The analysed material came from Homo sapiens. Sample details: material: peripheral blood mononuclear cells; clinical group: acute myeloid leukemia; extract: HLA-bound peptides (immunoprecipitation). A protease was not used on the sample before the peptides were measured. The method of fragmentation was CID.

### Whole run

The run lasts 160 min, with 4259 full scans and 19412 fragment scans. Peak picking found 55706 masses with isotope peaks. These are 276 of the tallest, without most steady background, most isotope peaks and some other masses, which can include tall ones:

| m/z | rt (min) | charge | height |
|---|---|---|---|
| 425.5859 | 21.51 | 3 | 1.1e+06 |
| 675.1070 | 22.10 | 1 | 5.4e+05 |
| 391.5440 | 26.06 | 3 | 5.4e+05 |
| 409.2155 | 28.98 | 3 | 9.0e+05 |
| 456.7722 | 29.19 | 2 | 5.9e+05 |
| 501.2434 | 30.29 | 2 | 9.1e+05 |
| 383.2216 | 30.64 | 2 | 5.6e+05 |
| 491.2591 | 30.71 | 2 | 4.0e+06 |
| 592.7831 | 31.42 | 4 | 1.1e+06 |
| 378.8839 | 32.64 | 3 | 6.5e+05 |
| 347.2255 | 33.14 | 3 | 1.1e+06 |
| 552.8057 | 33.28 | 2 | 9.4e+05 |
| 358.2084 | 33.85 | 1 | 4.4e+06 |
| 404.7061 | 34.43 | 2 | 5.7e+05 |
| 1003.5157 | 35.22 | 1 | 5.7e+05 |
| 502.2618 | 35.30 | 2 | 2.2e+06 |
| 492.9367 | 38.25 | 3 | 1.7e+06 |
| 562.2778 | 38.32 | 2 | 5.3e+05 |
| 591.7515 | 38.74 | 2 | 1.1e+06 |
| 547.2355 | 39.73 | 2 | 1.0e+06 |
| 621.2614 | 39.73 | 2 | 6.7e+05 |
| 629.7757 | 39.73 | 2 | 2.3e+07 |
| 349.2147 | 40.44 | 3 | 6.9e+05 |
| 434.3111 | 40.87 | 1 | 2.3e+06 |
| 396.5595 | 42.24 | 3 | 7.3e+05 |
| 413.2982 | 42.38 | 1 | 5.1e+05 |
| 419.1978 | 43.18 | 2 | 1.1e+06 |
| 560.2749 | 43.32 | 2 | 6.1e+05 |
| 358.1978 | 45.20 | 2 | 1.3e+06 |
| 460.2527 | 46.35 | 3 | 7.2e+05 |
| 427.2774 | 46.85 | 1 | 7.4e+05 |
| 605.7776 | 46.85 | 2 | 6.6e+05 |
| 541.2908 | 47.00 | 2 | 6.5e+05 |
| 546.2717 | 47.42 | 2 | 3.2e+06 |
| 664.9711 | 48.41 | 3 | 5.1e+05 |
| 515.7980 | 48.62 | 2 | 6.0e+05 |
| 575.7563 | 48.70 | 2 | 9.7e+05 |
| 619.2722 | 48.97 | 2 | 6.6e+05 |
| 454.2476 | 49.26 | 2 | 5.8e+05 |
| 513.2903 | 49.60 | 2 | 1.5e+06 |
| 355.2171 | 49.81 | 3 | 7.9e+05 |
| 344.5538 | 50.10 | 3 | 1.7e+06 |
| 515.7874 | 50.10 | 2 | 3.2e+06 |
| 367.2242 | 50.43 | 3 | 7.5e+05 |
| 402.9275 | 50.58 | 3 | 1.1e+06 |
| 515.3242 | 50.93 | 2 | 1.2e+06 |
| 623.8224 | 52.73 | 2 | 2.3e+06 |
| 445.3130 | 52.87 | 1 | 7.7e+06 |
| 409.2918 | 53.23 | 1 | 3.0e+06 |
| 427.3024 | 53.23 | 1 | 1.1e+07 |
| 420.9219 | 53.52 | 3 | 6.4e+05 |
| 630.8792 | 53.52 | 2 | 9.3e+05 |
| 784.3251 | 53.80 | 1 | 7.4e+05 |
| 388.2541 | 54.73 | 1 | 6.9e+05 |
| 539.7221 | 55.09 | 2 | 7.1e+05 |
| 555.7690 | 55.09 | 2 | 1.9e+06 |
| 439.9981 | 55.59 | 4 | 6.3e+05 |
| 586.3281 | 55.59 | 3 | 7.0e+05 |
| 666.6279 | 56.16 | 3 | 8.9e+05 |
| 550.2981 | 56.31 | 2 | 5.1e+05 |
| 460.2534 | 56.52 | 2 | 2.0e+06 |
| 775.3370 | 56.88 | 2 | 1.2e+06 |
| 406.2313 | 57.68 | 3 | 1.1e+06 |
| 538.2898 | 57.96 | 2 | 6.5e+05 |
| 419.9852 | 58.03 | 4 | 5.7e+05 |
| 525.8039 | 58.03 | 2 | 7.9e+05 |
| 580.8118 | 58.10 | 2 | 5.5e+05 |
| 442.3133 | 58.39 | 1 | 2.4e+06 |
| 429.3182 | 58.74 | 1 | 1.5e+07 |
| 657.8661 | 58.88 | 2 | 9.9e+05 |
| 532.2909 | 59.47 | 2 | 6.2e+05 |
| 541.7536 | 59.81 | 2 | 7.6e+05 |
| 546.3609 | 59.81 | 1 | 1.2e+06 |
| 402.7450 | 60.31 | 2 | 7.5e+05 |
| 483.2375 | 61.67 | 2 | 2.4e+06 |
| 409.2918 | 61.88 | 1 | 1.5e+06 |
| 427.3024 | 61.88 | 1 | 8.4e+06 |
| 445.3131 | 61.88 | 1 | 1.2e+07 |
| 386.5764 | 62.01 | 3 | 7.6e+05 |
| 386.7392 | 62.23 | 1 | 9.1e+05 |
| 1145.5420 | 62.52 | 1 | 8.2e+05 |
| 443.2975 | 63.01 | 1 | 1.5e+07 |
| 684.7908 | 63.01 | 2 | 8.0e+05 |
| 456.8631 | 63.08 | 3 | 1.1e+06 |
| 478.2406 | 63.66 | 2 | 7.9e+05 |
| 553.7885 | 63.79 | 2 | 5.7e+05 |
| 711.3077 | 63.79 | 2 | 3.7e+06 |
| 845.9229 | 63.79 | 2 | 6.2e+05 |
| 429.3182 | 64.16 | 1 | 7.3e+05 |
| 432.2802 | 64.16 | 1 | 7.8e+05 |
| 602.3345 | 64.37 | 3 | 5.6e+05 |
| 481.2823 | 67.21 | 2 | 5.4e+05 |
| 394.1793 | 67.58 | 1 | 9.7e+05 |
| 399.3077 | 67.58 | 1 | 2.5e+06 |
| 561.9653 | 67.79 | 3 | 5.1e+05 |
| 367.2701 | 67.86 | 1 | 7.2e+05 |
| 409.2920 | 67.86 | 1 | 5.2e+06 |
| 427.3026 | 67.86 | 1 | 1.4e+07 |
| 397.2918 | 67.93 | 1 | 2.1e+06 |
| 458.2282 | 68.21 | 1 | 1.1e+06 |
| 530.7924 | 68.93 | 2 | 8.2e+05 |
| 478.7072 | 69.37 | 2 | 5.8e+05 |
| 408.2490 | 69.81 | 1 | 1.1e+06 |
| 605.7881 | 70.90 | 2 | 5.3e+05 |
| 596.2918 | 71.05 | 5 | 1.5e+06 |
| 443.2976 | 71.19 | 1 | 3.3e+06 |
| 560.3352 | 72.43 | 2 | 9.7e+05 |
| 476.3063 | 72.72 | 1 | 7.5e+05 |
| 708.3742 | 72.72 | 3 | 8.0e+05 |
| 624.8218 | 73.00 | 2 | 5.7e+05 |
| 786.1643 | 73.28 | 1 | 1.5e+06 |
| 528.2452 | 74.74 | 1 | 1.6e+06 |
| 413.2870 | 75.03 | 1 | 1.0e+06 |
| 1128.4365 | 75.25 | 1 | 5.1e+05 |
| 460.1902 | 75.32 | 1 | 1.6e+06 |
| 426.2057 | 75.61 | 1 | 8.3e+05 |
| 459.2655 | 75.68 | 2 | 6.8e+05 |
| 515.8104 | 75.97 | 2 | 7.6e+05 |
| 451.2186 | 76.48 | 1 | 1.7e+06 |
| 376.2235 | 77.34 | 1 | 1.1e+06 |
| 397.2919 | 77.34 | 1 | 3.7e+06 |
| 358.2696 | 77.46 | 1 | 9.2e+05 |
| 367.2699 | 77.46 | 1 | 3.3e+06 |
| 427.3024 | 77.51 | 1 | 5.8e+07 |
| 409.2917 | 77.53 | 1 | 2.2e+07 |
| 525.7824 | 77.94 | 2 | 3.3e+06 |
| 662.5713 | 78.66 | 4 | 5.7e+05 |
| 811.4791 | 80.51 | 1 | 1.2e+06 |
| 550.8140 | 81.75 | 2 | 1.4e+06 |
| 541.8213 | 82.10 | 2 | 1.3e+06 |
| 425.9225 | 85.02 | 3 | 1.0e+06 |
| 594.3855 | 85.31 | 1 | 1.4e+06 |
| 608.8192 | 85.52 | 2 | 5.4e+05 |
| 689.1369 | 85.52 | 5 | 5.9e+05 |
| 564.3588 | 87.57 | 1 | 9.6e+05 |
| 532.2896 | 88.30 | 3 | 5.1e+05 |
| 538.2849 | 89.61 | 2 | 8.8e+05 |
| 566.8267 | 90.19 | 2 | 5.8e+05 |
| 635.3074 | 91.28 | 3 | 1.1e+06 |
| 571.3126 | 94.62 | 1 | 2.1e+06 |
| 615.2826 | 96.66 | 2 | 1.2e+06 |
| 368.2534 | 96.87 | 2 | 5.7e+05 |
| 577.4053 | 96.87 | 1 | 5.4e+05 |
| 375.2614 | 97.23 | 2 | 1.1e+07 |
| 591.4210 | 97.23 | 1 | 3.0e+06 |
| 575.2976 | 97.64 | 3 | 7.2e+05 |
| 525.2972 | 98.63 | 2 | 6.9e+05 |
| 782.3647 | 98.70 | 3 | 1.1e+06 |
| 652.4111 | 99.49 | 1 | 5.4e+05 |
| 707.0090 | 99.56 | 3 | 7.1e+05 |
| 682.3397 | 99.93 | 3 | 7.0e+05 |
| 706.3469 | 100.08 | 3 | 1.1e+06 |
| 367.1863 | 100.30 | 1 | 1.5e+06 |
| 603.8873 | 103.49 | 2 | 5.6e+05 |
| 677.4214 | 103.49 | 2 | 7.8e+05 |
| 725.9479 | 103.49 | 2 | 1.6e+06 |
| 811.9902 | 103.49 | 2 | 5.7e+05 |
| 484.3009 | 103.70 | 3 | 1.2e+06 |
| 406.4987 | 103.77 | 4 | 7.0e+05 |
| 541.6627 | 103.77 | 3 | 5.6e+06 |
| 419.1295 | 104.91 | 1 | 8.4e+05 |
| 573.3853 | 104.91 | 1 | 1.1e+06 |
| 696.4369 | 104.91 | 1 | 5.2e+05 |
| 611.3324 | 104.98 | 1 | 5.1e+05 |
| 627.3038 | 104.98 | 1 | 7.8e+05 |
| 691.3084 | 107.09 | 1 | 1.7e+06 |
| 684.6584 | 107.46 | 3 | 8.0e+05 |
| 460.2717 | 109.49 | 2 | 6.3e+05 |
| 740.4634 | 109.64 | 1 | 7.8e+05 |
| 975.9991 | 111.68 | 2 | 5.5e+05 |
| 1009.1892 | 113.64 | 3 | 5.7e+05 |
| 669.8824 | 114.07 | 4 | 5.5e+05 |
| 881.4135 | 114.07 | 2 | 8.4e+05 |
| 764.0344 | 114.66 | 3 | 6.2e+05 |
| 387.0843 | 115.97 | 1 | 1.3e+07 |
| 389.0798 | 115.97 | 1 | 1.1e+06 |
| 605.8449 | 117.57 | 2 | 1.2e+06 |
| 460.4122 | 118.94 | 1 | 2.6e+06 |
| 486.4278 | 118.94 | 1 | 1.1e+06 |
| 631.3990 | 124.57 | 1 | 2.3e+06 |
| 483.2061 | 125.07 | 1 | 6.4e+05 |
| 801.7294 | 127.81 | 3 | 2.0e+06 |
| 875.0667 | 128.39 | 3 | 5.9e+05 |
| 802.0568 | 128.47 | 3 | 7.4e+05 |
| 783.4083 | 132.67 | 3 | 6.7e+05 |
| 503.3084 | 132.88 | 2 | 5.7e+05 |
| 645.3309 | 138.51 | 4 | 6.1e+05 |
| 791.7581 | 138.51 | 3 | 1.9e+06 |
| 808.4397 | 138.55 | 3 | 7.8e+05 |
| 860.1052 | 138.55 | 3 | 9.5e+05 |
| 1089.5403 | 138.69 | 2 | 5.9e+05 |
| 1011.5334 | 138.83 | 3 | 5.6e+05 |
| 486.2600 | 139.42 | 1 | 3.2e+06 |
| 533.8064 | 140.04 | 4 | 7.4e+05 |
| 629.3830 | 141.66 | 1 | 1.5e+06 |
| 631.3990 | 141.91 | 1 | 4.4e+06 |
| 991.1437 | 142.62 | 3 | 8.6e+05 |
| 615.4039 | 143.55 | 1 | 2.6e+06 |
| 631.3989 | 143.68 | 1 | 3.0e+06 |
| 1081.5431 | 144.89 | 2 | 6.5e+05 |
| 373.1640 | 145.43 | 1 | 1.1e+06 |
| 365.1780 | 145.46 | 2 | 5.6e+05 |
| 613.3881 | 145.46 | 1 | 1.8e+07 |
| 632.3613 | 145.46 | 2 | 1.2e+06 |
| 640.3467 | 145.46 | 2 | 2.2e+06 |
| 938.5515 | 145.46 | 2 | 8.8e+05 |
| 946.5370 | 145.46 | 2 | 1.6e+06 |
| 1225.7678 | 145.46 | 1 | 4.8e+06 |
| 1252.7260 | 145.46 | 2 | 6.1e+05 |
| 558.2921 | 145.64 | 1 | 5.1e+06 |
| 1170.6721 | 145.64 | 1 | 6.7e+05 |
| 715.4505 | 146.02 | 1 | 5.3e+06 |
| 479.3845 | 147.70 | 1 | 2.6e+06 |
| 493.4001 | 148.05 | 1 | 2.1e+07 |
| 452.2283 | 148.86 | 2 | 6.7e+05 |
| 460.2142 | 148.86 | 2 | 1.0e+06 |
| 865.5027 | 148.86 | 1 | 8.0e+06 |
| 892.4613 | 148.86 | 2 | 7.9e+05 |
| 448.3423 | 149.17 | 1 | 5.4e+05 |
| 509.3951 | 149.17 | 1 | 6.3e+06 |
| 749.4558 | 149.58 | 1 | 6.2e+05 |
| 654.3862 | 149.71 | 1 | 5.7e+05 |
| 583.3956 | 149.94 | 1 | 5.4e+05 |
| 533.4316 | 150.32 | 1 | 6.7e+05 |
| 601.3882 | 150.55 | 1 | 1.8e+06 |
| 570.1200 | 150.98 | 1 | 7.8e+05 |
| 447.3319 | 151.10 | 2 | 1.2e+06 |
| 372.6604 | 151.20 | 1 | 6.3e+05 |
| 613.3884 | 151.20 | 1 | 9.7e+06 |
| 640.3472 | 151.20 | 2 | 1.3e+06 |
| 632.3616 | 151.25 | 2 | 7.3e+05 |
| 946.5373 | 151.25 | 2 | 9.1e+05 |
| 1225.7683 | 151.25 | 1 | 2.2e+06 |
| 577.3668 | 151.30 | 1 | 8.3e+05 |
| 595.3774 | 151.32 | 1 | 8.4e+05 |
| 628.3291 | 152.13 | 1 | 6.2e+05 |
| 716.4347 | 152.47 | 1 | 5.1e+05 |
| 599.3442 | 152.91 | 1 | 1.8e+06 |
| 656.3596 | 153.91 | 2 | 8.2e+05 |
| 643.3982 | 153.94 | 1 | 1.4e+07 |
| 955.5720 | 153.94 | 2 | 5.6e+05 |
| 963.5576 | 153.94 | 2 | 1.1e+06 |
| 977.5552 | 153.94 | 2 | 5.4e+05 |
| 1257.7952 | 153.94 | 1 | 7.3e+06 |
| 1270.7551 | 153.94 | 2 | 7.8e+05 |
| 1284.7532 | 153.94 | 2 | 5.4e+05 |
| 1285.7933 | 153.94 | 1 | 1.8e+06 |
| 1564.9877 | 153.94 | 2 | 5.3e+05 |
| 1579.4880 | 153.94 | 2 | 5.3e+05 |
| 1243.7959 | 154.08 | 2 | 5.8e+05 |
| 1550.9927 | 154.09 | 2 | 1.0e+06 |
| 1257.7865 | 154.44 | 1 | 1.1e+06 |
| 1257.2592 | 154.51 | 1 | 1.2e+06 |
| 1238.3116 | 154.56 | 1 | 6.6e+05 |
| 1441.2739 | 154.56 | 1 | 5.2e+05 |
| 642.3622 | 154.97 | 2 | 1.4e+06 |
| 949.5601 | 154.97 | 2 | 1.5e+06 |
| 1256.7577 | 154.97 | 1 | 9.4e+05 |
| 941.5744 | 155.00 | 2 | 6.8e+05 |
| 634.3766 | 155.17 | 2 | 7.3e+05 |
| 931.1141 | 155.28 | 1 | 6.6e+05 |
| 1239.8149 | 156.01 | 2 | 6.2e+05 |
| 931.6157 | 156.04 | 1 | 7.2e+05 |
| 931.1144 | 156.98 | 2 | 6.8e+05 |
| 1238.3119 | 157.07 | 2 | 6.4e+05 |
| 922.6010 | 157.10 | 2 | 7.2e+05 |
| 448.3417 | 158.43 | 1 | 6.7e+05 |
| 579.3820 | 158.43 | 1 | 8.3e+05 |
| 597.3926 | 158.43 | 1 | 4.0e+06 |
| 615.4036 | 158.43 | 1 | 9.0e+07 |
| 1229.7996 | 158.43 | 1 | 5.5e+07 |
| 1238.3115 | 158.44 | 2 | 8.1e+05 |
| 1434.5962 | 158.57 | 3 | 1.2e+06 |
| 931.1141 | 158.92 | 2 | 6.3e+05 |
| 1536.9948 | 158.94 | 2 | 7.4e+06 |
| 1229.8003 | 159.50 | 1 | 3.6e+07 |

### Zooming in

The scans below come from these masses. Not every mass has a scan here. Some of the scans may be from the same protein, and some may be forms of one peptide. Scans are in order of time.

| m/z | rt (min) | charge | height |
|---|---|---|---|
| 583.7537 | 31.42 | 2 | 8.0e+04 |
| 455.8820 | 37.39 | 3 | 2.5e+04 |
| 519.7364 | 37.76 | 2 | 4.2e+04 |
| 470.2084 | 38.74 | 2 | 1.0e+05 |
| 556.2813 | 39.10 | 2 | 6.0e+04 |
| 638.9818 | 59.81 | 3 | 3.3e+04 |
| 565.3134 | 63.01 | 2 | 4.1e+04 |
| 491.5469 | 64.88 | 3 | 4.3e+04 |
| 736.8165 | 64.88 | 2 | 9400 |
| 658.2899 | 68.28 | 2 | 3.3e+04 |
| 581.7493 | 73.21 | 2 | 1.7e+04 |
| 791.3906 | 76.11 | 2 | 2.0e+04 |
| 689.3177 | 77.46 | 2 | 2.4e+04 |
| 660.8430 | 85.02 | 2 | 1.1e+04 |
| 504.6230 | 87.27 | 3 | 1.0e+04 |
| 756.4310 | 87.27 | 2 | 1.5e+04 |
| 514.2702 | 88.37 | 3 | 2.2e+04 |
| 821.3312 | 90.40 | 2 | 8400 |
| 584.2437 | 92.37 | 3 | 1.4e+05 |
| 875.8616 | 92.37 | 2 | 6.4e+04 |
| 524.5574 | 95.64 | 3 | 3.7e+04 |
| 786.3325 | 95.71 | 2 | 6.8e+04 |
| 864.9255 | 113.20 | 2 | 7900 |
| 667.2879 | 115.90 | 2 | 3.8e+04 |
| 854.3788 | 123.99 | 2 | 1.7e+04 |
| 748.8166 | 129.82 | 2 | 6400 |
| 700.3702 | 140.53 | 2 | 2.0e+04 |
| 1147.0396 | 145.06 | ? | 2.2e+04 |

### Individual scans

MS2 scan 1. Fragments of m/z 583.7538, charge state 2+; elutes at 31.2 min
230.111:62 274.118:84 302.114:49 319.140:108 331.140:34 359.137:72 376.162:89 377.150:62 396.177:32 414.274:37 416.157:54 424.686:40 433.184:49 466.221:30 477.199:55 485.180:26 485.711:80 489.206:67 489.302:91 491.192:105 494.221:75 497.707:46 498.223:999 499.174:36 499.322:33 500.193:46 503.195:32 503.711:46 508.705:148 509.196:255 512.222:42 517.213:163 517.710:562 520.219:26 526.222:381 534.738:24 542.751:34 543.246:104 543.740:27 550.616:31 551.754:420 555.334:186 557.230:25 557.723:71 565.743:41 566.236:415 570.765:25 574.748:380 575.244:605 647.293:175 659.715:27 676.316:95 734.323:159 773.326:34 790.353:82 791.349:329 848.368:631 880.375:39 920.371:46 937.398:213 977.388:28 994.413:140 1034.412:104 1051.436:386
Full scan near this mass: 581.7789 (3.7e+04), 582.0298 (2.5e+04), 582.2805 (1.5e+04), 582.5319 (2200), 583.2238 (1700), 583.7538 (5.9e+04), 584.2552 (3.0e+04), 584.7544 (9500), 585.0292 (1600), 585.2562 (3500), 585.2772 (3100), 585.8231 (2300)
ID: GNFGGSRNM[Oxidation]GGP - confident
Protein: Heterogeneous nuclear ribonucleoproteins A2/B1 (HNRNPA2B1, P22626)
Peak annotations:
498.223,y10^2
848.368,y9
575.244,p-NH3^2
517.710,b11-NH3^2
551.754,p-CH4SO^2
1051.436,b11
526.222,b11^2
574.748,p-H2O^2
791.349,y8
937.398,b9
647.293,y6
517.213,b11-H2O^2
734.323,y7
994.413,b10
319.140,b3
491.192,y5
1034.412,b11-NH3
676.316,b7
376.162,b4
790.353,b8
359.137,b4-NH3
230.111,y3
377.150,y4
416.157,b5-NH3
302.114,b3-NH3
433.184,b5
497.707,b10^2
920.371,b9-NH3
424.686,y9^2
773.326,b8-NH3
396.177,y8^2
466.221,y10-CH4SO^2
977.388,b10-NH3
520.219,b6

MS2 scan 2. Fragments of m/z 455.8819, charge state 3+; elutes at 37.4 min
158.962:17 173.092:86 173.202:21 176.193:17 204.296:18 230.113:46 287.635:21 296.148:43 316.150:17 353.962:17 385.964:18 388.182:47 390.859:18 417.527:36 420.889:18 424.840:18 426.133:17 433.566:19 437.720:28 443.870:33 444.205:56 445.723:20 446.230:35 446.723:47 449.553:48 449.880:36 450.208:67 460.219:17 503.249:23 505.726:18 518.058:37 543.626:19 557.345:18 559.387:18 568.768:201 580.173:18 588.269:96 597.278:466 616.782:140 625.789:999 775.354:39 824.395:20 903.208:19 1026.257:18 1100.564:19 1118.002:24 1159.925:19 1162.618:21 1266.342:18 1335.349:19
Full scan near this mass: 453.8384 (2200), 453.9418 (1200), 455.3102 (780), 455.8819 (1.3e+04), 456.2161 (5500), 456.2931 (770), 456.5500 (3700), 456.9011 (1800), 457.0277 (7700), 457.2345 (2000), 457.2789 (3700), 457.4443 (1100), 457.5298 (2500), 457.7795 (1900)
Against scan 1, this peptide measures about 199.13 Da heavier. Recurring here: that scan's y3. Shifted by that mass, divided by the ion's charge: scan 1's b10^2 to 597.278 (b12^2 here), b11^2 to 625.789 (b13^2 here).
ID: KSGNFGGSRNMGGP - confident
Protein: Heterogeneous nuclear ribonucleoproteins A2/B1 (HNRNPA2B1, P22626)
Peak annotations:
625.789,b13^2
597.278,b12^2
568.768,b11^2
616.782,b13-H2O^2
588.269,b12-H2O^2
173.092,y2
450.208,p-NH3^3
388.182,y8^2
230.113,y3
296.148,b6^2
775.354,y8
449.880,p-H2O^3
446.230,b9^2
437.720,b9-NH3^2
503.249,b10^2
287.635,b6-NH3^2
316.150,y6^2

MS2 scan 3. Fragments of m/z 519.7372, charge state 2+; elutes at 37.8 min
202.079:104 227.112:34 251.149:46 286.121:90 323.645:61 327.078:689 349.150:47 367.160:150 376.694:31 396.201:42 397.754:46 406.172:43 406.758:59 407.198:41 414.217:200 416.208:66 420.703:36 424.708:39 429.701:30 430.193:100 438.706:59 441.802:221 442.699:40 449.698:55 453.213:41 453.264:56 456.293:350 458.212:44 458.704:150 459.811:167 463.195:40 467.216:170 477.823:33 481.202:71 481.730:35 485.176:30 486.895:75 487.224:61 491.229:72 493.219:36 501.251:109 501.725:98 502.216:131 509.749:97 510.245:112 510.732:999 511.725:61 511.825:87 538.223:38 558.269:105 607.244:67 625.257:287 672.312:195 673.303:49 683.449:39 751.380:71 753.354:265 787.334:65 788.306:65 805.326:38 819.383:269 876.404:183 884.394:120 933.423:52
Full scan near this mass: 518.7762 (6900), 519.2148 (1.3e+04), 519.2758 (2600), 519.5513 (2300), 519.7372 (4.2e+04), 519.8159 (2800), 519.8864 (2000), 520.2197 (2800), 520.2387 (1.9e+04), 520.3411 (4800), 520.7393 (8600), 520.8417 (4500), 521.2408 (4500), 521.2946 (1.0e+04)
ID: GPMKSGNFGGS - confident
Protein: Heterogeneous nuclear ribonucleoproteins A2/B1 (HNRNPA2B1, P22626)
Peak annotations:
510.732,p-H2O^2
625.257,y7
819.383,b8
753.354,y8
414.217,b4
672.312,b7
876.404,b9
467.216,b10^2
367.160,y4
458.704,b10-NH3^2
884.394,y9
501.251,b5
558.269,b6
202.079,y3-H2O
430.193,b9-NH3^2
286.121,b3
491.229,y10^2
481.202,y5
607.244,y7-H2O
438.706,b9^2
933.423,b10
349.150,y4-H2O
458.212,b10-H2O^2
406.172,int(SGNF)
396.201,b4-H2O
442.699,y9^2
463.195,y5-H2O
538.223,y6
429.701,b9-H2O^2

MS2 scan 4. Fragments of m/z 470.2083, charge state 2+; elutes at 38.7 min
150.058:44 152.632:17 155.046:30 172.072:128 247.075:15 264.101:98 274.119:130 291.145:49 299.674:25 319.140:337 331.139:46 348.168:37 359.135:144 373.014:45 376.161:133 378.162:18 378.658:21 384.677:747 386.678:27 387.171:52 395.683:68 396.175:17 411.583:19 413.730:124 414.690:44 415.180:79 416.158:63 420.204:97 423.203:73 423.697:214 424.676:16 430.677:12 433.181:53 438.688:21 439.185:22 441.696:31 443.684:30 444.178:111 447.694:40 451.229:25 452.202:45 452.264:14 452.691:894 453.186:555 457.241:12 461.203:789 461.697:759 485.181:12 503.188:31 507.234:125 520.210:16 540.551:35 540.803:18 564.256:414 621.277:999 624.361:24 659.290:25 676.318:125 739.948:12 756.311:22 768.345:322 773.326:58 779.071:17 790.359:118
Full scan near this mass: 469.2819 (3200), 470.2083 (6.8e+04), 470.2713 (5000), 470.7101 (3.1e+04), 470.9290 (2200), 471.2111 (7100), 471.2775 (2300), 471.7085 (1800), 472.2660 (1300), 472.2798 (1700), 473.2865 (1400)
Compared with scan 1, the neutral mass is about 227.09 Da lighter. Shared peaks include that scan's b3, b4, b5, b6, b7 and b8. Shifted by that mass: that scan's y4 to 150.058 (y1 here), y5 to 264.101 (y2 here), y6 to 420.204 (y3 here), y7 to 507.234 (y4 here), y8 to 564.256 (y5 here).
ID: GNFGGSRNM - confident
Protein: Heterogeneous nuclear ribonucleoproteins A2/B1 (HNRNPA2B1, P22626)
Peak annotations:
621.277,y6
461.203,p-H2O^2
461.697,p-NH3^2
384.677,y7^2
564.256,y5
319.140,b3
768.345,y7
359.135,b4-NH3
376.161,b4
274.119,y5-NH3^2
172.072,b2
507.234,y4
676.318,b7
790.359,b8
264.101,y2
420.204,y3
395.683,b8^2
416.158,b5-NH3
773.326,b8-NH3
433.181,b5
387.171,b8-NH3^2
291.145,a3
150.058,y1
348.168,a4
441.696,y8^2
503.188,b6-NH3
155.046,b2-NH3
386.678,b8-H2O^2
659.290,b7-NH3
520.210,b6
247.075,y2-NH3

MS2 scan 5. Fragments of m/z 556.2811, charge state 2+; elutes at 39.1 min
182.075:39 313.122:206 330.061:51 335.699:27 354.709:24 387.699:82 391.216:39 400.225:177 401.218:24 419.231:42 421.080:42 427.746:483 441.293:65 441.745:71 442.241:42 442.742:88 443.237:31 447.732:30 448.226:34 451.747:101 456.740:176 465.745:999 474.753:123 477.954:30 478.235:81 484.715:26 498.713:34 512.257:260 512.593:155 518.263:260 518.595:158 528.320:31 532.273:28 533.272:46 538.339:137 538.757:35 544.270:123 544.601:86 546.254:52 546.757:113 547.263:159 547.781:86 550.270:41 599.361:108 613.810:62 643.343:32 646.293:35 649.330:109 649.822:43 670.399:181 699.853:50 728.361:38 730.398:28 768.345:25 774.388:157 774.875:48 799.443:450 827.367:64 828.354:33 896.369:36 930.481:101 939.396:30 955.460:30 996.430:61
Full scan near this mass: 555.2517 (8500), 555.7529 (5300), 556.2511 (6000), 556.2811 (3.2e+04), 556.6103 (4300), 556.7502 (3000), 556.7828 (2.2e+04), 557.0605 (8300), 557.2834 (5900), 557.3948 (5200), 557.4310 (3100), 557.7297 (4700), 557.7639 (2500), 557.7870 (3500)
ID: GVKRSAAEMY - confident
Protein: Heterogeneous nuclear ribonucleoproteins C1/C2 (HNRNPC, P07910) (or a close relative)
Peak annotations:
465.745,b9^2
799.443,b8
313.122,y2
670.399,b7
400.225,b8^2
456.740,b9-H2O^2
599.361,b6
930.481,b9
478.235,y8^2
441.293,b4
827.367,y7
391.216,b8-H2O^2
528.320,b5
955.460,y8
335.699,b7^2

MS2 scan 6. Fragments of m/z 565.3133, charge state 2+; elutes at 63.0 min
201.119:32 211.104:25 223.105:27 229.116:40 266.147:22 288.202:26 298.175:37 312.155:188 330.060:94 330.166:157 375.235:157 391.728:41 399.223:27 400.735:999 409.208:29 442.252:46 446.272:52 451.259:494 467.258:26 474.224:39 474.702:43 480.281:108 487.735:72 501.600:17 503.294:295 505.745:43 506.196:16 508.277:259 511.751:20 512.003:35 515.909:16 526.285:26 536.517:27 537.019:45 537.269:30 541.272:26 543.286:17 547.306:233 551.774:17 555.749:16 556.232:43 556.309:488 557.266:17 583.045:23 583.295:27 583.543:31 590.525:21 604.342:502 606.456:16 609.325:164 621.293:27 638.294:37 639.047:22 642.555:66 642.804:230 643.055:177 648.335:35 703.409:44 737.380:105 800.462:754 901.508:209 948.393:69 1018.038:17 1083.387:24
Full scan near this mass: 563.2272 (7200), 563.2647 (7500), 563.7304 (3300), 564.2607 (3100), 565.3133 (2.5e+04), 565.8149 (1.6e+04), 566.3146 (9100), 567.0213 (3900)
ID: EVTPVTGASLR - confident
Protein: Double-stranded RNA-specific adenosine deaminase (ADAR, P55265)
Peak annotations:
400.735,y8^2
800.462,y8
604.342,y6
451.259,y9^2
556.309,p-H2O^2
503.294,y5
508.277,b5-H2O
901.508,y9
312.155,b3-H2O
609.325,b6-H2O
330.166,b3
375.235,y3
737.380,b8-H2O
446.272,y4
442.252,y9-H2O^2
703.409,y7
391.728,y8-H2O^2
229.116,b2
298.175,int(VTP)
409.208,b4-H2O
399.223,int(TPVT)
288.202,y2
526.285,b5

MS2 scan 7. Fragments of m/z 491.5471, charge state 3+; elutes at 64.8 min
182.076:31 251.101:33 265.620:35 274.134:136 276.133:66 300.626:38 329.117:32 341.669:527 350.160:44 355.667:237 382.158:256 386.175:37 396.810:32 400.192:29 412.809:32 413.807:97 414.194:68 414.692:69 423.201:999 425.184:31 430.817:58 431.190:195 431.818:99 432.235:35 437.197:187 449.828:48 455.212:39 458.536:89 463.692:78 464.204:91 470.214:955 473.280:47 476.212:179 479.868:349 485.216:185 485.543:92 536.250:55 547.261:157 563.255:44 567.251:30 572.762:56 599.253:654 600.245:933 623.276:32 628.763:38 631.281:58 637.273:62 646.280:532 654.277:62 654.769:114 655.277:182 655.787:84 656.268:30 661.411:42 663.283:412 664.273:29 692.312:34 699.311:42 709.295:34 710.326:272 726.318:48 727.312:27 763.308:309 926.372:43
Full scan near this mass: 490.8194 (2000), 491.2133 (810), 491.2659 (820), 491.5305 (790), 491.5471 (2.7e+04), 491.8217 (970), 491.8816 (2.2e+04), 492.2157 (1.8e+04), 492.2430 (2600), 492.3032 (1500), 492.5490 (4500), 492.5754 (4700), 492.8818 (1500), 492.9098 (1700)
ID: FQRDYYDRM[Oxidation]Y - confident
Protein: Heterogeneous nuclear ribonucleoproteins C1/C2 (HNRNPC, P07910)
Peak annotations:
470.214,p-CH4SO^3
600.245,y4
599.253,y8^2
646.280,b9^2
663.283,y9^2
763.308,y5
710.326,b5
382.158,y5^2
355.667,b5^2
437.197,b6^2
485.216,y3
655.277,y9-NH3^2 isotope
547.261,b4
274.134,b4^2
654.769,y9-NH3^2
485.543,p-H2O^3
463.692,y6^2
276.133,b2
654.277,y9-H2O^2
637.273,b9-H2O^2
631.281,y9-CH4SO^2
572.762,b8^2
536.250,y4-CH4SO
350.160,y5-CH4SO^2
563.255,int(QRDY)
926.372,y6
699.311,y5-CH4SO
300.626,y4^2
265.620,b4-NH3^2
432.235,b3
692.312,b5-H2O
329.117,y2
567.251,y8-CH4SO^2
400.192,int(QRD)

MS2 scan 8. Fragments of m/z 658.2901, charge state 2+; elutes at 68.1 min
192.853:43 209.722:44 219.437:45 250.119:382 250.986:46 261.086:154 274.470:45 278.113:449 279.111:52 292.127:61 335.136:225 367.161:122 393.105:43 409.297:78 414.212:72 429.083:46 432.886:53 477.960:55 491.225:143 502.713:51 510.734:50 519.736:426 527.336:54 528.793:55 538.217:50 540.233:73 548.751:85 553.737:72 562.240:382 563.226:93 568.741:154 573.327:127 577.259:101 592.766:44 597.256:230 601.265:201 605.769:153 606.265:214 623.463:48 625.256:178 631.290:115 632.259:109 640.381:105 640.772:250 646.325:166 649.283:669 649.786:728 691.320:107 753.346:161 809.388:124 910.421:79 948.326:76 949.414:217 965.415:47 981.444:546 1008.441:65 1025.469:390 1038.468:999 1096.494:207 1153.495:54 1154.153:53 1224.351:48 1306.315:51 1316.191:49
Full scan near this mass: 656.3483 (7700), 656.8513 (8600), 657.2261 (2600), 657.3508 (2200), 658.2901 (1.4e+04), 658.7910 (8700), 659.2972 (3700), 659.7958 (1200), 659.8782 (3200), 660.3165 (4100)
Relative to scan 3, the neutral mass is about 277.11 Da heavier. Shared peaks include that scan's y4, y6, y7, y8 and y10^2. Moved by the same mass: that scan's b3 to 563.226 (b5 here), b4 to 691.320 (b6 here), b7 to 949.414 (b9 here), b8 to 1096.494 (b10 here), b9 to 1153.495 (b11 here).
ID: NYGPMKSGNFGGS - confident
Protein: Heterogeneous nuclear ribonucleoproteins A2/B1 (HNRNPA2B1, P22626)
Peak annotations:
1038.468,y11
649.786,p-NH3^2
649.283,p-H2O^2
981.444,y10
278.113,b2
519.736,y11^2
250.119,a2
597.256,b12-NH3^2
335.136,b3
949.414,b9
606.265,b12^2 isotope
1096.494,b10
601.265,y12^2
625.256,y7
753.346,y8
261.086,b2-NH3
568.741,b11-NH3^2
605.769,b12^2
491.225,y10^2
367.161,y4
691.320,b6
577.259,b11^2
563.226,b5
548.751,b10^2
540.233,b10-NH3^2
1153.495,b11
510.734,y11-H2O^2
538.217,y6
592.766,y12-NH3^2

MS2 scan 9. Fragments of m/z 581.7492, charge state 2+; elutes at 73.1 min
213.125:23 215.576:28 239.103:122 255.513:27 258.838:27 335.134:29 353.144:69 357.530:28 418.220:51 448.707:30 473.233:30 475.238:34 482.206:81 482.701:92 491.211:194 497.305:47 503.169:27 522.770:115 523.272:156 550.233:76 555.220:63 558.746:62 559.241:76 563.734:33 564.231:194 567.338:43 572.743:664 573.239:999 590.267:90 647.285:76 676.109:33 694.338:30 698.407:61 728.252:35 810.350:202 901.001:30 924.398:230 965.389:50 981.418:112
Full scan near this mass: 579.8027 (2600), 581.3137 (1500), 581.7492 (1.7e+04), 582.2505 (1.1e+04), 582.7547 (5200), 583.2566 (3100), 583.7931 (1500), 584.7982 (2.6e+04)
ID: GRGFGDGYNGY - confident
Protein: Heterogeneous nuclear ribonucleoproteins A2/B1 (HNRNPA2B1, P22626)
Peak annotations:
573.239,y5
572.743,p-H2O^2
924.398,b9
810.350,b8
491.211,b10^2
239.103,y2
981.418,b10
482.701,b10-NH3^2
590.267,b6
482.206,b10-H2O^2
647.285,b7
353.144,y3
418.220,b4
728.252,y7-NH3
475.238,b5
335.134,y3-H2O

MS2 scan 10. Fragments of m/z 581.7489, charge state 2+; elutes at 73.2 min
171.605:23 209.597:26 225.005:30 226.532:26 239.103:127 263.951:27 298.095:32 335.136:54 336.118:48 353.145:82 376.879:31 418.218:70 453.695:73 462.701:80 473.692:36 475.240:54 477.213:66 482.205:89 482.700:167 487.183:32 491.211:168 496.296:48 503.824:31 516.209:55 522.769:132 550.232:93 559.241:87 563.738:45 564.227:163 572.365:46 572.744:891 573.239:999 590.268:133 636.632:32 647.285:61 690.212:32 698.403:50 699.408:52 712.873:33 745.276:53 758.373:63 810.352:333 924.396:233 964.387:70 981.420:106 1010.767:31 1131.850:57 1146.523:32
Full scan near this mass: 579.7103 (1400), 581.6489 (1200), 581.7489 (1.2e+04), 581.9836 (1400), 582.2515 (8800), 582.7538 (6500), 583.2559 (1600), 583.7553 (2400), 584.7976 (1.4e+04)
Same precursor as scan 9 and at about the same time. Shared peaks include scan 9's b6, b7, b8, b9, b10, b10^2, y2 and y3.
ID: GRGFGDGYNGY - confident
Protein: Heterogeneous nuclear ribonucleoproteins A2/B1 (HNRNPA2B1, P22626)
Peak annotations:
572.744,p-H2O^2
810.352,b8
924.396,b9
491.211,b10^2
482.700,b10-NH3^2
590.268,b6
239.103,y2
981.420,b10
482.205,b10-H2O^2
353.145,y3
462.701,b9^2
453.695,b9-H2O^2
964.387,b10-NH3
418.218,b4
647.285,b7
516.209,y4
475.240,b5
335.136,y3-H2O
745.276,y7
336.118,y3-NH3

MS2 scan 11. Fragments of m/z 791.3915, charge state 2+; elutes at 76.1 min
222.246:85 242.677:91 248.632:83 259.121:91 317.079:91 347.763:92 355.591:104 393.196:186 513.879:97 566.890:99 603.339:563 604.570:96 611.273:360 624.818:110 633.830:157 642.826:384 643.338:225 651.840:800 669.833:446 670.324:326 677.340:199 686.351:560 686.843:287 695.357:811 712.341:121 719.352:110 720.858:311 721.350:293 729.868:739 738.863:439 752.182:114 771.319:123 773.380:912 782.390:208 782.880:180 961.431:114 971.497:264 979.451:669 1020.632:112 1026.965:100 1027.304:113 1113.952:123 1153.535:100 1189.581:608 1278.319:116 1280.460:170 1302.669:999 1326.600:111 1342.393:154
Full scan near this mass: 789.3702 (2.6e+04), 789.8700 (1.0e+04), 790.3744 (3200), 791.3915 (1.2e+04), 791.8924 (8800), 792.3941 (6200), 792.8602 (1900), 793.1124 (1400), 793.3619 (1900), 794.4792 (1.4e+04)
ID: GSVTEHPSPSPLLSSS - confident
Protein: Heterogeneous nuclear ribonucleoproteins C1/C2 (HNRNPC, P07910)
Peak annotations:
1302.669,b13
695.357,b14^2
651.840,b13^2
729.868,b15-H2O^2
979.451,b10
1189.581,b12
603.339,y6
686.351,b14-H2O^2
669.833,y13^2
738.863,b15^2
642.826,b13-H2O^2
611.273,b6
971.497,y10
782.390,p-H2O^2
393.196,y4
782.880,p-NH3^2
961.431,b10-H2O
719.352,y14^2

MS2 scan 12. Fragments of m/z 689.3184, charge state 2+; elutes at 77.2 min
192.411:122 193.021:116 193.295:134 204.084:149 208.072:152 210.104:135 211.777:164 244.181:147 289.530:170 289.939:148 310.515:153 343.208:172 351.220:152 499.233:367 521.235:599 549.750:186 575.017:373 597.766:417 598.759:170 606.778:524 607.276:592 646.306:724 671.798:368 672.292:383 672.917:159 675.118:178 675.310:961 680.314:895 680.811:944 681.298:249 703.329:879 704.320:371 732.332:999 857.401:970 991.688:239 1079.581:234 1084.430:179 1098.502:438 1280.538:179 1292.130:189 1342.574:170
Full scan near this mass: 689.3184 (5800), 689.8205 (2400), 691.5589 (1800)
ID: RGGGGNFGPGPGSNF - fairly confident
Protein: Heterogeneous nuclear ribonucleoproteins A2/B1 (HNRNPA2B1, P22626)
Peak annotations:
732.332,y8
857.401,b10
675.310,y7
680.811,p-NH3^2
680.314,p-H2O^2
703.329,b8
646.306,b7
521.235,y5
607.276,b14^2 isotope
606.778,b14^2
1098.502,b13
499.233,b6

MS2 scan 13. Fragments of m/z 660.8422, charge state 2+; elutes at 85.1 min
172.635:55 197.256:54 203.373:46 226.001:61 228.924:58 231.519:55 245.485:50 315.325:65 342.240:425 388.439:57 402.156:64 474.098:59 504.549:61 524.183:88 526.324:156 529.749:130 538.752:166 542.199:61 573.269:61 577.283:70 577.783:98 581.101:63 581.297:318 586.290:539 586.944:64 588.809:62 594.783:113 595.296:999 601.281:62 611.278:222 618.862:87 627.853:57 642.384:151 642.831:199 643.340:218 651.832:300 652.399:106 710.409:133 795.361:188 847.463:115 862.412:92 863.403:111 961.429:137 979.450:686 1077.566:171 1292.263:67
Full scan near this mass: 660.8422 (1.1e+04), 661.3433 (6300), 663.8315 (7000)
Compared with scan 11, the neutral mass is about 261.10 Da lighter. The peaks in common include scan 11's b6 and b10. Shifted by that mass, divided by the ion's charge: scan 11's y6 to 342.240 (y3 here), y10 to 710.409 (y7 here), y14^2 to 588.809 (y11^2 here).
ID: GSVTEHPSPSPLL - confident
Protein: Heterogeneous nuclear ribonucleoproteins C1/C2 (HNRNPC, P07910)
Peak annotations:
595.296,b12^2
979.450,b10
586.290,b12-H2O^2
342.240,y3
651.832,p-H2O^2
611.278,b6
795.361,b8
1077.566,y10
538.752,b11^2
526.324,y5
961.429,b10-H2O
710.409,y7
529.749,b11-H2O^2
847.463,y8
588.809,y11^2

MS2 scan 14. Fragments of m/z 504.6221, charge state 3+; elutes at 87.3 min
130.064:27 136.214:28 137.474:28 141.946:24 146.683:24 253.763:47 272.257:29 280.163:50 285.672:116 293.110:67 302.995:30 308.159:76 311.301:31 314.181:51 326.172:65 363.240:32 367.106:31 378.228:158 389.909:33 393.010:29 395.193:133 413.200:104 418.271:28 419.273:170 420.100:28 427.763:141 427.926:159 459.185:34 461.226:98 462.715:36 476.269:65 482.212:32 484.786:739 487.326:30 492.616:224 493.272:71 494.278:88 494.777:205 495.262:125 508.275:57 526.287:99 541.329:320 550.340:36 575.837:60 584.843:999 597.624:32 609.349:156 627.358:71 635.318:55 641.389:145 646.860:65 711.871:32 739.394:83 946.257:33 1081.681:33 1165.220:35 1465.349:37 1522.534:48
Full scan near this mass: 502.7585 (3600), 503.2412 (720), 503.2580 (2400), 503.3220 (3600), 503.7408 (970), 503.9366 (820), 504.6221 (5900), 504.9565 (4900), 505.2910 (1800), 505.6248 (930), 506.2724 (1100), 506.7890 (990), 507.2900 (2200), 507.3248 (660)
ID: ETISLNVKGPGLQR - confident
Protein: Dynamin-like GTPase OPA1, mitochondrial (OPA1, O60313)
Peak annotations:
584.843,y11^2
484.786,y9^2
541.329,y10^2
427.926,y12^3
378.228,y7^2
641.389,y12^2
427.763,y8^2
285.672,y5^2
413.200,b4-H2O
526.287,b5-H2O
739.394,b7-H2O
627.358,y6
326.172,b3-H2O
476.269,y9-NH3^2
575.837,y11-H2O^2
314.181,y6^2

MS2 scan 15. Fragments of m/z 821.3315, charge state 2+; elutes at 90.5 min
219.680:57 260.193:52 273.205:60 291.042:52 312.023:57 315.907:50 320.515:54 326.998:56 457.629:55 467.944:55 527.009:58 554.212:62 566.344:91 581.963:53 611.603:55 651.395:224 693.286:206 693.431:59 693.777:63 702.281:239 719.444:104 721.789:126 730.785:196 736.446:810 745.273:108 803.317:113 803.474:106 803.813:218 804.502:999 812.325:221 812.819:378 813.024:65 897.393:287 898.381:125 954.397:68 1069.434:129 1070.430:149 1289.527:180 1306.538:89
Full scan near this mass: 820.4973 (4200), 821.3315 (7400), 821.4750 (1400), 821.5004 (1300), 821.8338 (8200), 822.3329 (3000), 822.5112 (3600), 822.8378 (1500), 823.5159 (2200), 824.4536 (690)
Relative to scan 9, the neutral mass is about 479.16 Da heavier. Shifted by that mass, divided by the ion's charge: that scan's b4 to 897.393 (b9 here), b5 to 954.397 (b10 here), b6 to 1069.434 (b11 here), b8 to 1289.527 (b13 here), b10^2 to 730.785 (b15^2 here).
ID: DGYGSGRGFGDGYNGY - confident
Protein: Heterogeneous nuclear ribonucleoproteins A2/B1 (HNRNPA2B1, P22626)
Peak annotations:
812.819,p-NH3^2
897.393,b9
702.281,b14^2
812.325,p-H2O^2
693.286,b7
730.785,b15^2
1289.527,b13
1070.430,b11 isotope
1069.434,b11
721.789,b15-H2O^2
745.273,y7
1306.538,y13
954.397,b10
693.777,b14-NH3^2

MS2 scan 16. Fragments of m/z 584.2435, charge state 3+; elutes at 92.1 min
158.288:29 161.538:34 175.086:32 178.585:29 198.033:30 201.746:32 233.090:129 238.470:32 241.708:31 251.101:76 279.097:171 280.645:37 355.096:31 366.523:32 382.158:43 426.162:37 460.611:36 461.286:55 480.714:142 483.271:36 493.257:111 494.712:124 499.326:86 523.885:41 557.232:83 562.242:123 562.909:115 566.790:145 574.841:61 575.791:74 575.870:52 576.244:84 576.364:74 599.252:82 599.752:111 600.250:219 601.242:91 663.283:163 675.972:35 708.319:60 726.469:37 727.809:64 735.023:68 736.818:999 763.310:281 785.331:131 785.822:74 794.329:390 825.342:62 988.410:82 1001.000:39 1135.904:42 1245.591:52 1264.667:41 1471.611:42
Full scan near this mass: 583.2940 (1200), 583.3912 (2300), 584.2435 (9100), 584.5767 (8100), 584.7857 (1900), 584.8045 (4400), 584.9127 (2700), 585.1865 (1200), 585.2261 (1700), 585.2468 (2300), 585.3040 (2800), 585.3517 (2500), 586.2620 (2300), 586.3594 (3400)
Compared with scan 7, this peptide measures about 278.09 Da heavier. Shared peaks include scan 7's y4, y5, y5^2, y8^2 and y9^2. Moved by the same mass, divided by the ion's charge: that scan's b5 to 988.410 (b7 here), b5^2 to 494.712 (b7^2 here), b6^2 to 576.244 (b8^2 here), b9^2 to 785.331 (b11^2 here).
ID: YDFQRDYYDRM[Oxidation]Y - confident
Protein: Heterogeneous nuclear ribonucleoproteins C1/C2 (HNRNPC, P07910)
Peak annotations:
736.818,y10^2
794.329,y11^2
763.310,y5
600.250,y4
279.097,b2
663.283,y9^2
785.331,b11^2
494.712,b7^2
562.909,p-CH4SO^3
599.752,y8^2 isotope
576.244,b8^2
599.252,y8^2
988.410,b7
251.101,a2
785.822,y11-NH3^2
727.809,y10-H2O^2
382.158,y5^2
426.162,b3

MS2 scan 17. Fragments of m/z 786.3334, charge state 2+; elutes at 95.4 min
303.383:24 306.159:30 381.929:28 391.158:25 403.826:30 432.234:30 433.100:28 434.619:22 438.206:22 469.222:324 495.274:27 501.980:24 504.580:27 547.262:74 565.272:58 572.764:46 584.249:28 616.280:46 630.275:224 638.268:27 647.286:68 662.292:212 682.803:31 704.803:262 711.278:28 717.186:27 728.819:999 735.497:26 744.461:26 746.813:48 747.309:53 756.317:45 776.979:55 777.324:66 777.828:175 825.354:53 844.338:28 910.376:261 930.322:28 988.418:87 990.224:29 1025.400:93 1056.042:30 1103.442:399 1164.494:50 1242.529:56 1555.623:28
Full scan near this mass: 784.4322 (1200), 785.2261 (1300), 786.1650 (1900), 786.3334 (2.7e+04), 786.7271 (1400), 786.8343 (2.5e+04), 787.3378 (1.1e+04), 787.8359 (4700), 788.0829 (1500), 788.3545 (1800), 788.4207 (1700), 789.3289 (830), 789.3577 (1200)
ID: DFQRDYYDRMY - confident
Protein: Heterogeneous nuclear ribonucleoproteins C1/C2 (HNRNPC, P07910)
Peak annotations:
728.819,y10^2
1103.442,b8
469.222,y3
910.376,y6
630.275,b9^2
662.292,b5
1025.400,y7
988.418,b7
547.262,b4
777.324,p-H2O^2
825.354,b6
747.309,y5
432.234,int(FQR)
584.249,y4
391.158,b3

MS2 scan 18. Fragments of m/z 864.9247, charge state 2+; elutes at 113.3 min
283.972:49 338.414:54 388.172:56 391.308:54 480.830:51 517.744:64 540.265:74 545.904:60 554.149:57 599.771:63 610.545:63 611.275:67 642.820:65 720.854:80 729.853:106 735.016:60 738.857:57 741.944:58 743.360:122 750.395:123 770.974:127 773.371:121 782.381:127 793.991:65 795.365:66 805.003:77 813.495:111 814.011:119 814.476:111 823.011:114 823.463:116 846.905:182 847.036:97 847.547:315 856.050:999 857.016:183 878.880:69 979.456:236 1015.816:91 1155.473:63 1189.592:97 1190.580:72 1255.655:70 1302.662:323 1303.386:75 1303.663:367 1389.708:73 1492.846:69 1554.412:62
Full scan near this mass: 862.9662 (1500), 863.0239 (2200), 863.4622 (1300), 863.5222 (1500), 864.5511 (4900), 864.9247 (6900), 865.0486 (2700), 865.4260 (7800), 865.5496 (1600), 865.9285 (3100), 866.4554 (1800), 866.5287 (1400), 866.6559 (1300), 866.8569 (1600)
Relative to scan 11, the neutral mass is about 147.07 Da heavier. Recurring here: scan 11's b6, b10, b12, b13 and b15^2. Moved by the same mass, divided by the ion's charge: scan 11's y4 to 540.265 (y5 here), y6 to 750.395 (y7 here), y13^2 to 743.360 (y14^2 here).
ID: GSVTEHPSPSPLLSSSF - confident
Protein: Heterogeneous nuclear ribonucleoproteins C1/C2 (HNRNPC, P07910)
Peak annotations:
1303.663,b13 isotope
1302.662,b13
979.456,b10
782.381,b16^2
750.395,y7
743.360,y14^2
773.371,b16-H2O^2
729.853,b15-H2O^2
1189.592,b12
540.265,y5
1389.708,b14
1255.655,y12
611.275,b6
795.365,b8
642.820,b13-H2O^2
738.857,b15^2

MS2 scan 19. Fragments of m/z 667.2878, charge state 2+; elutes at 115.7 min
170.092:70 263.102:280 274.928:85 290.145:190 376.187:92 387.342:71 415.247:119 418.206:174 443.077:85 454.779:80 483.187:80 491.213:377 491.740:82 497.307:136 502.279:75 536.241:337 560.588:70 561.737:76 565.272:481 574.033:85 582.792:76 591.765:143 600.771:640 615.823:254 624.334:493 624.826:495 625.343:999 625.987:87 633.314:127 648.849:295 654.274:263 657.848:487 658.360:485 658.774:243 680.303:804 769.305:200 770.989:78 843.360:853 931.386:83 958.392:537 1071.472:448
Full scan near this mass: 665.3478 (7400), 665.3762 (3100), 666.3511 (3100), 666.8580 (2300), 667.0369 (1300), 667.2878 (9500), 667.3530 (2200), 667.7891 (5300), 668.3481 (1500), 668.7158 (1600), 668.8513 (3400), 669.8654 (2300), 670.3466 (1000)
ID: FDLDYDFQRD - confident
Protein: Heterogeneous nuclear ribonucleoproteins C1/C2 (HNRNPC, P07910)
Peak annotations:
843.360,y6
680.303,y5
600.771,b9^2
958.392,y7
565.272,y4
1071.472,y8
491.213,b4
536.241,y8^2
263.102,b2
654.274,b5
658.774,p-NH3^2
769.305,b6
290.145,y2
418.206,y3
591.765,b9-H2O^2
376.187,b3

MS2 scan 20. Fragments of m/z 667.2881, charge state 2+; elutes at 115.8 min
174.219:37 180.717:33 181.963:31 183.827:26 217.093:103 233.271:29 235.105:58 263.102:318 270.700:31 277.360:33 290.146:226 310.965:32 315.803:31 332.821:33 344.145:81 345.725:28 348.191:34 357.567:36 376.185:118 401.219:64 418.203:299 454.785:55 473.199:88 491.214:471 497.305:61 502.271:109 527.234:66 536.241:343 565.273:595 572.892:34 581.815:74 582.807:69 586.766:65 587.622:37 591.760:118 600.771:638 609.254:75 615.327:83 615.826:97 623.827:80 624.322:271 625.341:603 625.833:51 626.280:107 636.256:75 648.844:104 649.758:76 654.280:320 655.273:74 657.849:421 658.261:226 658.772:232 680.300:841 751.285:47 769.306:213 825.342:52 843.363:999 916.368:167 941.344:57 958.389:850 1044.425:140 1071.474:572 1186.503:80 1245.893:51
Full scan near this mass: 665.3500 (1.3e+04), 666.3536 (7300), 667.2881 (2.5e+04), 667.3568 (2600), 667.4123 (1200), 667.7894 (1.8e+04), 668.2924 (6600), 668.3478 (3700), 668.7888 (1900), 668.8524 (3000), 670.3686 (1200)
The same precursor as scan 19 and at about the same time. Shared peaks include scan 19's y2, y3, y4, y5, y6, y7, y8 and y8^2.
ID: FDLDYDFQRD - confident
Protein: Heterogeneous nuclear ribonucleoproteins C1/C2 (HNRNPC, P07910)
Peak annotations:
843.363,y6
958.389,y7
680.300,y5
600.771,b9^2
565.273,y4
1071.474,y8
491.214,b4
536.241,y8^2
654.280,b5
263.102,b2
418.203,y3
658.772,p-NH3^2
290.146,y2
769.306,b6
916.368,b7
1044.425,b8
376.185,b3
591.760,b9-H2O^2
626.280,a5
473.199,b4-H2O
344.145,int(DLD)
1186.503,y9
527.234,y8-H2O^2
235.105,a2
825.342,y6-H2O
751.285,b6-H2O
348.191,a3

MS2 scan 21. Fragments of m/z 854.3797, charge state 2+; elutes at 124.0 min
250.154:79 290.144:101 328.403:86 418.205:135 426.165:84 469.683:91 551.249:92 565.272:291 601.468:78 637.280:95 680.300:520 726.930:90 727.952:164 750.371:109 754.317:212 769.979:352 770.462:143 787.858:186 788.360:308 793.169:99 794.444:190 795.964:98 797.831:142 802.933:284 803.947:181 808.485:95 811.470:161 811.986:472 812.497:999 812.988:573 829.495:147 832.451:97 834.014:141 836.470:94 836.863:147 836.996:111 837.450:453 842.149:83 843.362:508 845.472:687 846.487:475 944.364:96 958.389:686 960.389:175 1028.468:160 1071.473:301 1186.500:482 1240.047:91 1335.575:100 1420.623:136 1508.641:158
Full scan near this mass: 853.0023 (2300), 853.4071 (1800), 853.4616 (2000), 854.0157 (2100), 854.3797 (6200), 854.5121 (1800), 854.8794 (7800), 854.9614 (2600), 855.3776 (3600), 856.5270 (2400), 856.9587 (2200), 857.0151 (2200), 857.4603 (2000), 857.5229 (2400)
Compared with scan 20, this peptide measures about 374.18 Da heavier. Recurring here: that scan's y2, y3, y4, y5, y6, y7, y8 and y9. Shifted by that mass, divided by the ion's charge: that scan's b2 to 637.280 (b6 here), b3 to 750.371 (b7 here), b5 to 1028.468 (b9 here), b9^2 to 787.858 (b13^2 here).
ID: LSSSFDLDYDFQRD - confident
Protein: Heterogeneous nuclear ribonucleoproteins C1/C2 (HNRNPC, P07910)
Peak annotations:
958.389,y7
680.300,y5
843.362,y6
1186.500,y9
788.360,b13^2 isotope
1071.473,y8
565.272,y4
754.317,y12^2
787.858,b13^2
1028.468,b9
797.831,y13^2
1420.623,y11
418.205,y3
750.371,b7
290.144,y2
637.280,b6
426.165,int(YDF)

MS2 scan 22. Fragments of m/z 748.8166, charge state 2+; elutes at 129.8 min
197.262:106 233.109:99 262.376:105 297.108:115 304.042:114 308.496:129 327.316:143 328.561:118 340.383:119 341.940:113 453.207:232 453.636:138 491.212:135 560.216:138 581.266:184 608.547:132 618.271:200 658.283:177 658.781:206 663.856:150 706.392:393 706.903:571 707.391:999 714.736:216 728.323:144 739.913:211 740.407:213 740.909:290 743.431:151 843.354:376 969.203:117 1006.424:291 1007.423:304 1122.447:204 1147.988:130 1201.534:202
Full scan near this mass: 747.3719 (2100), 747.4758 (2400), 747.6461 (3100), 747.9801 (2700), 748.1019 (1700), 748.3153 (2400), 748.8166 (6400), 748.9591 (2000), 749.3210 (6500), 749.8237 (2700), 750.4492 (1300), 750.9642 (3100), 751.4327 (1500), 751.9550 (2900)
Against scan 20, the neutral mass is about 163.06 Da heavier. Shared peaks include scan 20's b4. Moved by the same mass: scan 20's y2 to 453.207 (y3 here), y3 to 581.266 (y4 here), y5 to 843.354 (y6 here), y6 to 1006.424 (y7 here).
ID: FDLDYDFQRDY - confident
Protein: Heterogeneous nuclear ribonucleoproteins C1/C2 (HNRNPC, P07910)
Peak annotations:
843.354,y6
1007.423,y7 isotope
1006.424,y7
453.207,y3
658.781,b10^2 isotope
581.266,y4
658.283,b10^2
491.212,b4
297.108,y2

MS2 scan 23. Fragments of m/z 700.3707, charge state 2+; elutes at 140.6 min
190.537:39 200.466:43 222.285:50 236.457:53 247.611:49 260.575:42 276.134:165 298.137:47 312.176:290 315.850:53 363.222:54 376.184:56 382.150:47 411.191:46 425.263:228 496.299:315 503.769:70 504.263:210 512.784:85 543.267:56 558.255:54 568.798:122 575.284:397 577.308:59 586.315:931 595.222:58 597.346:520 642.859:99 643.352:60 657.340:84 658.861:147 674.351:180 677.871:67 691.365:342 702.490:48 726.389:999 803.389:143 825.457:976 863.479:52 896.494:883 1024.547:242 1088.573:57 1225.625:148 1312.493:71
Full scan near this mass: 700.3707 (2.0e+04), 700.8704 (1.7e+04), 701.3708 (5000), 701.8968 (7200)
ID: DIFQAVETAIHR - confident
Protein: Docking protein 1 (DOK1, Q99704)
Peak annotations:
726.389,y6
825.457,y7
586.315,y10^2
896.494,y8
597.346,y5
575.284,b5
691.365,p-H2O^2
496.299,y4
312.176,y2
1024.547,y9
425.263,y3
504.263,y9-NH3^2
674.351,b6
276.134,int(FQ)
1225.625,b11
803.389,b7
642.859,y11^2
512.784,y9^2
503.769,y9-H2O^2
577.308,y10-H2O^2
1088.573,b10
376.184,b3
558.255,b5-NH3

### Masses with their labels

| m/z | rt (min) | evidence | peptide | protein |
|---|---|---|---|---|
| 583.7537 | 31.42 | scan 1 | GNFGGSRNM[Oxidation]GGP | HNRNPA2B1 |
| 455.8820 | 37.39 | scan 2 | KSGNFGGSRNMGGP | HNRNPA2B1 |
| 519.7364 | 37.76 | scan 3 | GPMKSGNFGGS | HNRNPA2B1 |
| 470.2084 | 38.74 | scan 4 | GNFGGSRNM | HNRNPA2B1 |
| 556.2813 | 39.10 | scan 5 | GVKRSAAEMY | HNRNPC (or a close relative) |
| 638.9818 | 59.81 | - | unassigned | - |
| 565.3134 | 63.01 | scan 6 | EVTPVTGASLR | ADAR |
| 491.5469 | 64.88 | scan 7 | FQRDYYDRM[Oxidation]Y | HNRNPC |
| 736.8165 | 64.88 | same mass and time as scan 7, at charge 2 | FQRDYYDRM[Oxidation]Y | HNRNPC |
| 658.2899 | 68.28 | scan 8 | NYGPMKSGNFGGS | HNRNPA2B1 |
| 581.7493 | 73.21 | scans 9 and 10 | GRGFGDGYNGY | HNRNPA2B1 |
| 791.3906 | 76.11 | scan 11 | GSVTEHPSPSPLLSSS | HNRNPC |
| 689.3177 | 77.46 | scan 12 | RGGGGNFGPGPGSNF | HNRNPA2B1 |
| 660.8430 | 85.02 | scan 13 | GSVTEHPSPSPLL | HNRNPC |
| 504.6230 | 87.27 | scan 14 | ETISLNVKGPGLQR | OPA1 |
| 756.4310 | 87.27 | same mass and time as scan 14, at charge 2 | ETISLNVKGPGLQR | OPA1 |
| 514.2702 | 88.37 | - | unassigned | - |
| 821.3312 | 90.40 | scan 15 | DGYGSGRGFGDGYNGY | HNRNPA2B1 |
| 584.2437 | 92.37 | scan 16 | YDFQRDYYDRM[Oxidation]Y | HNRNPC |
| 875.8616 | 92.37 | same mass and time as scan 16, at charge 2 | YDFQRDYYDRM[Oxidation]Y | HNRNPC |
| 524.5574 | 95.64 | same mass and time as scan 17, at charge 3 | DFQRDYYDRMY | HNRNPC |
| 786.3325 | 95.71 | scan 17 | DFQRDYYDRMY | HNRNPC |
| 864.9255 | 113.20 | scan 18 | GSVTEHPSPSPLLSSSF | HNRNPC |
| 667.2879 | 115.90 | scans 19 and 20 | FDLDYDFQRD | HNRNPC |
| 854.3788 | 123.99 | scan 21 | LSSSFDLDYDFQRD | HNRNPC |
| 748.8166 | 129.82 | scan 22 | FDLDYDFQRDY | HNRNPC |
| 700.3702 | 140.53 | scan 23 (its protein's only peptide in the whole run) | DIFQAVETAIHR | DOK1 (rests on one peptide) |
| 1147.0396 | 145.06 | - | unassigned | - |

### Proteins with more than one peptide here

- Scans 1, 2, 3, 4, 8, 9, 10, 12 and 15: 8 peptides of Heterogeneous nuclear ribonucleoproteins A2/B1 (HNRNPA2B1, P22626). These scans cover residues 213-227, 232-247 and 312-330 of its 353 residues.
- Scans 5, 7, 11, 13, 16, 17, 18, 19, 20, 21 and 22: 10 peptides of Heterogeneous nuclear ribonucleoproteins C1/C2 (HNRNPC, P07910). These scans cover residues 96-137 of its 306 residues. 1 of the peptides could also come from a close relative.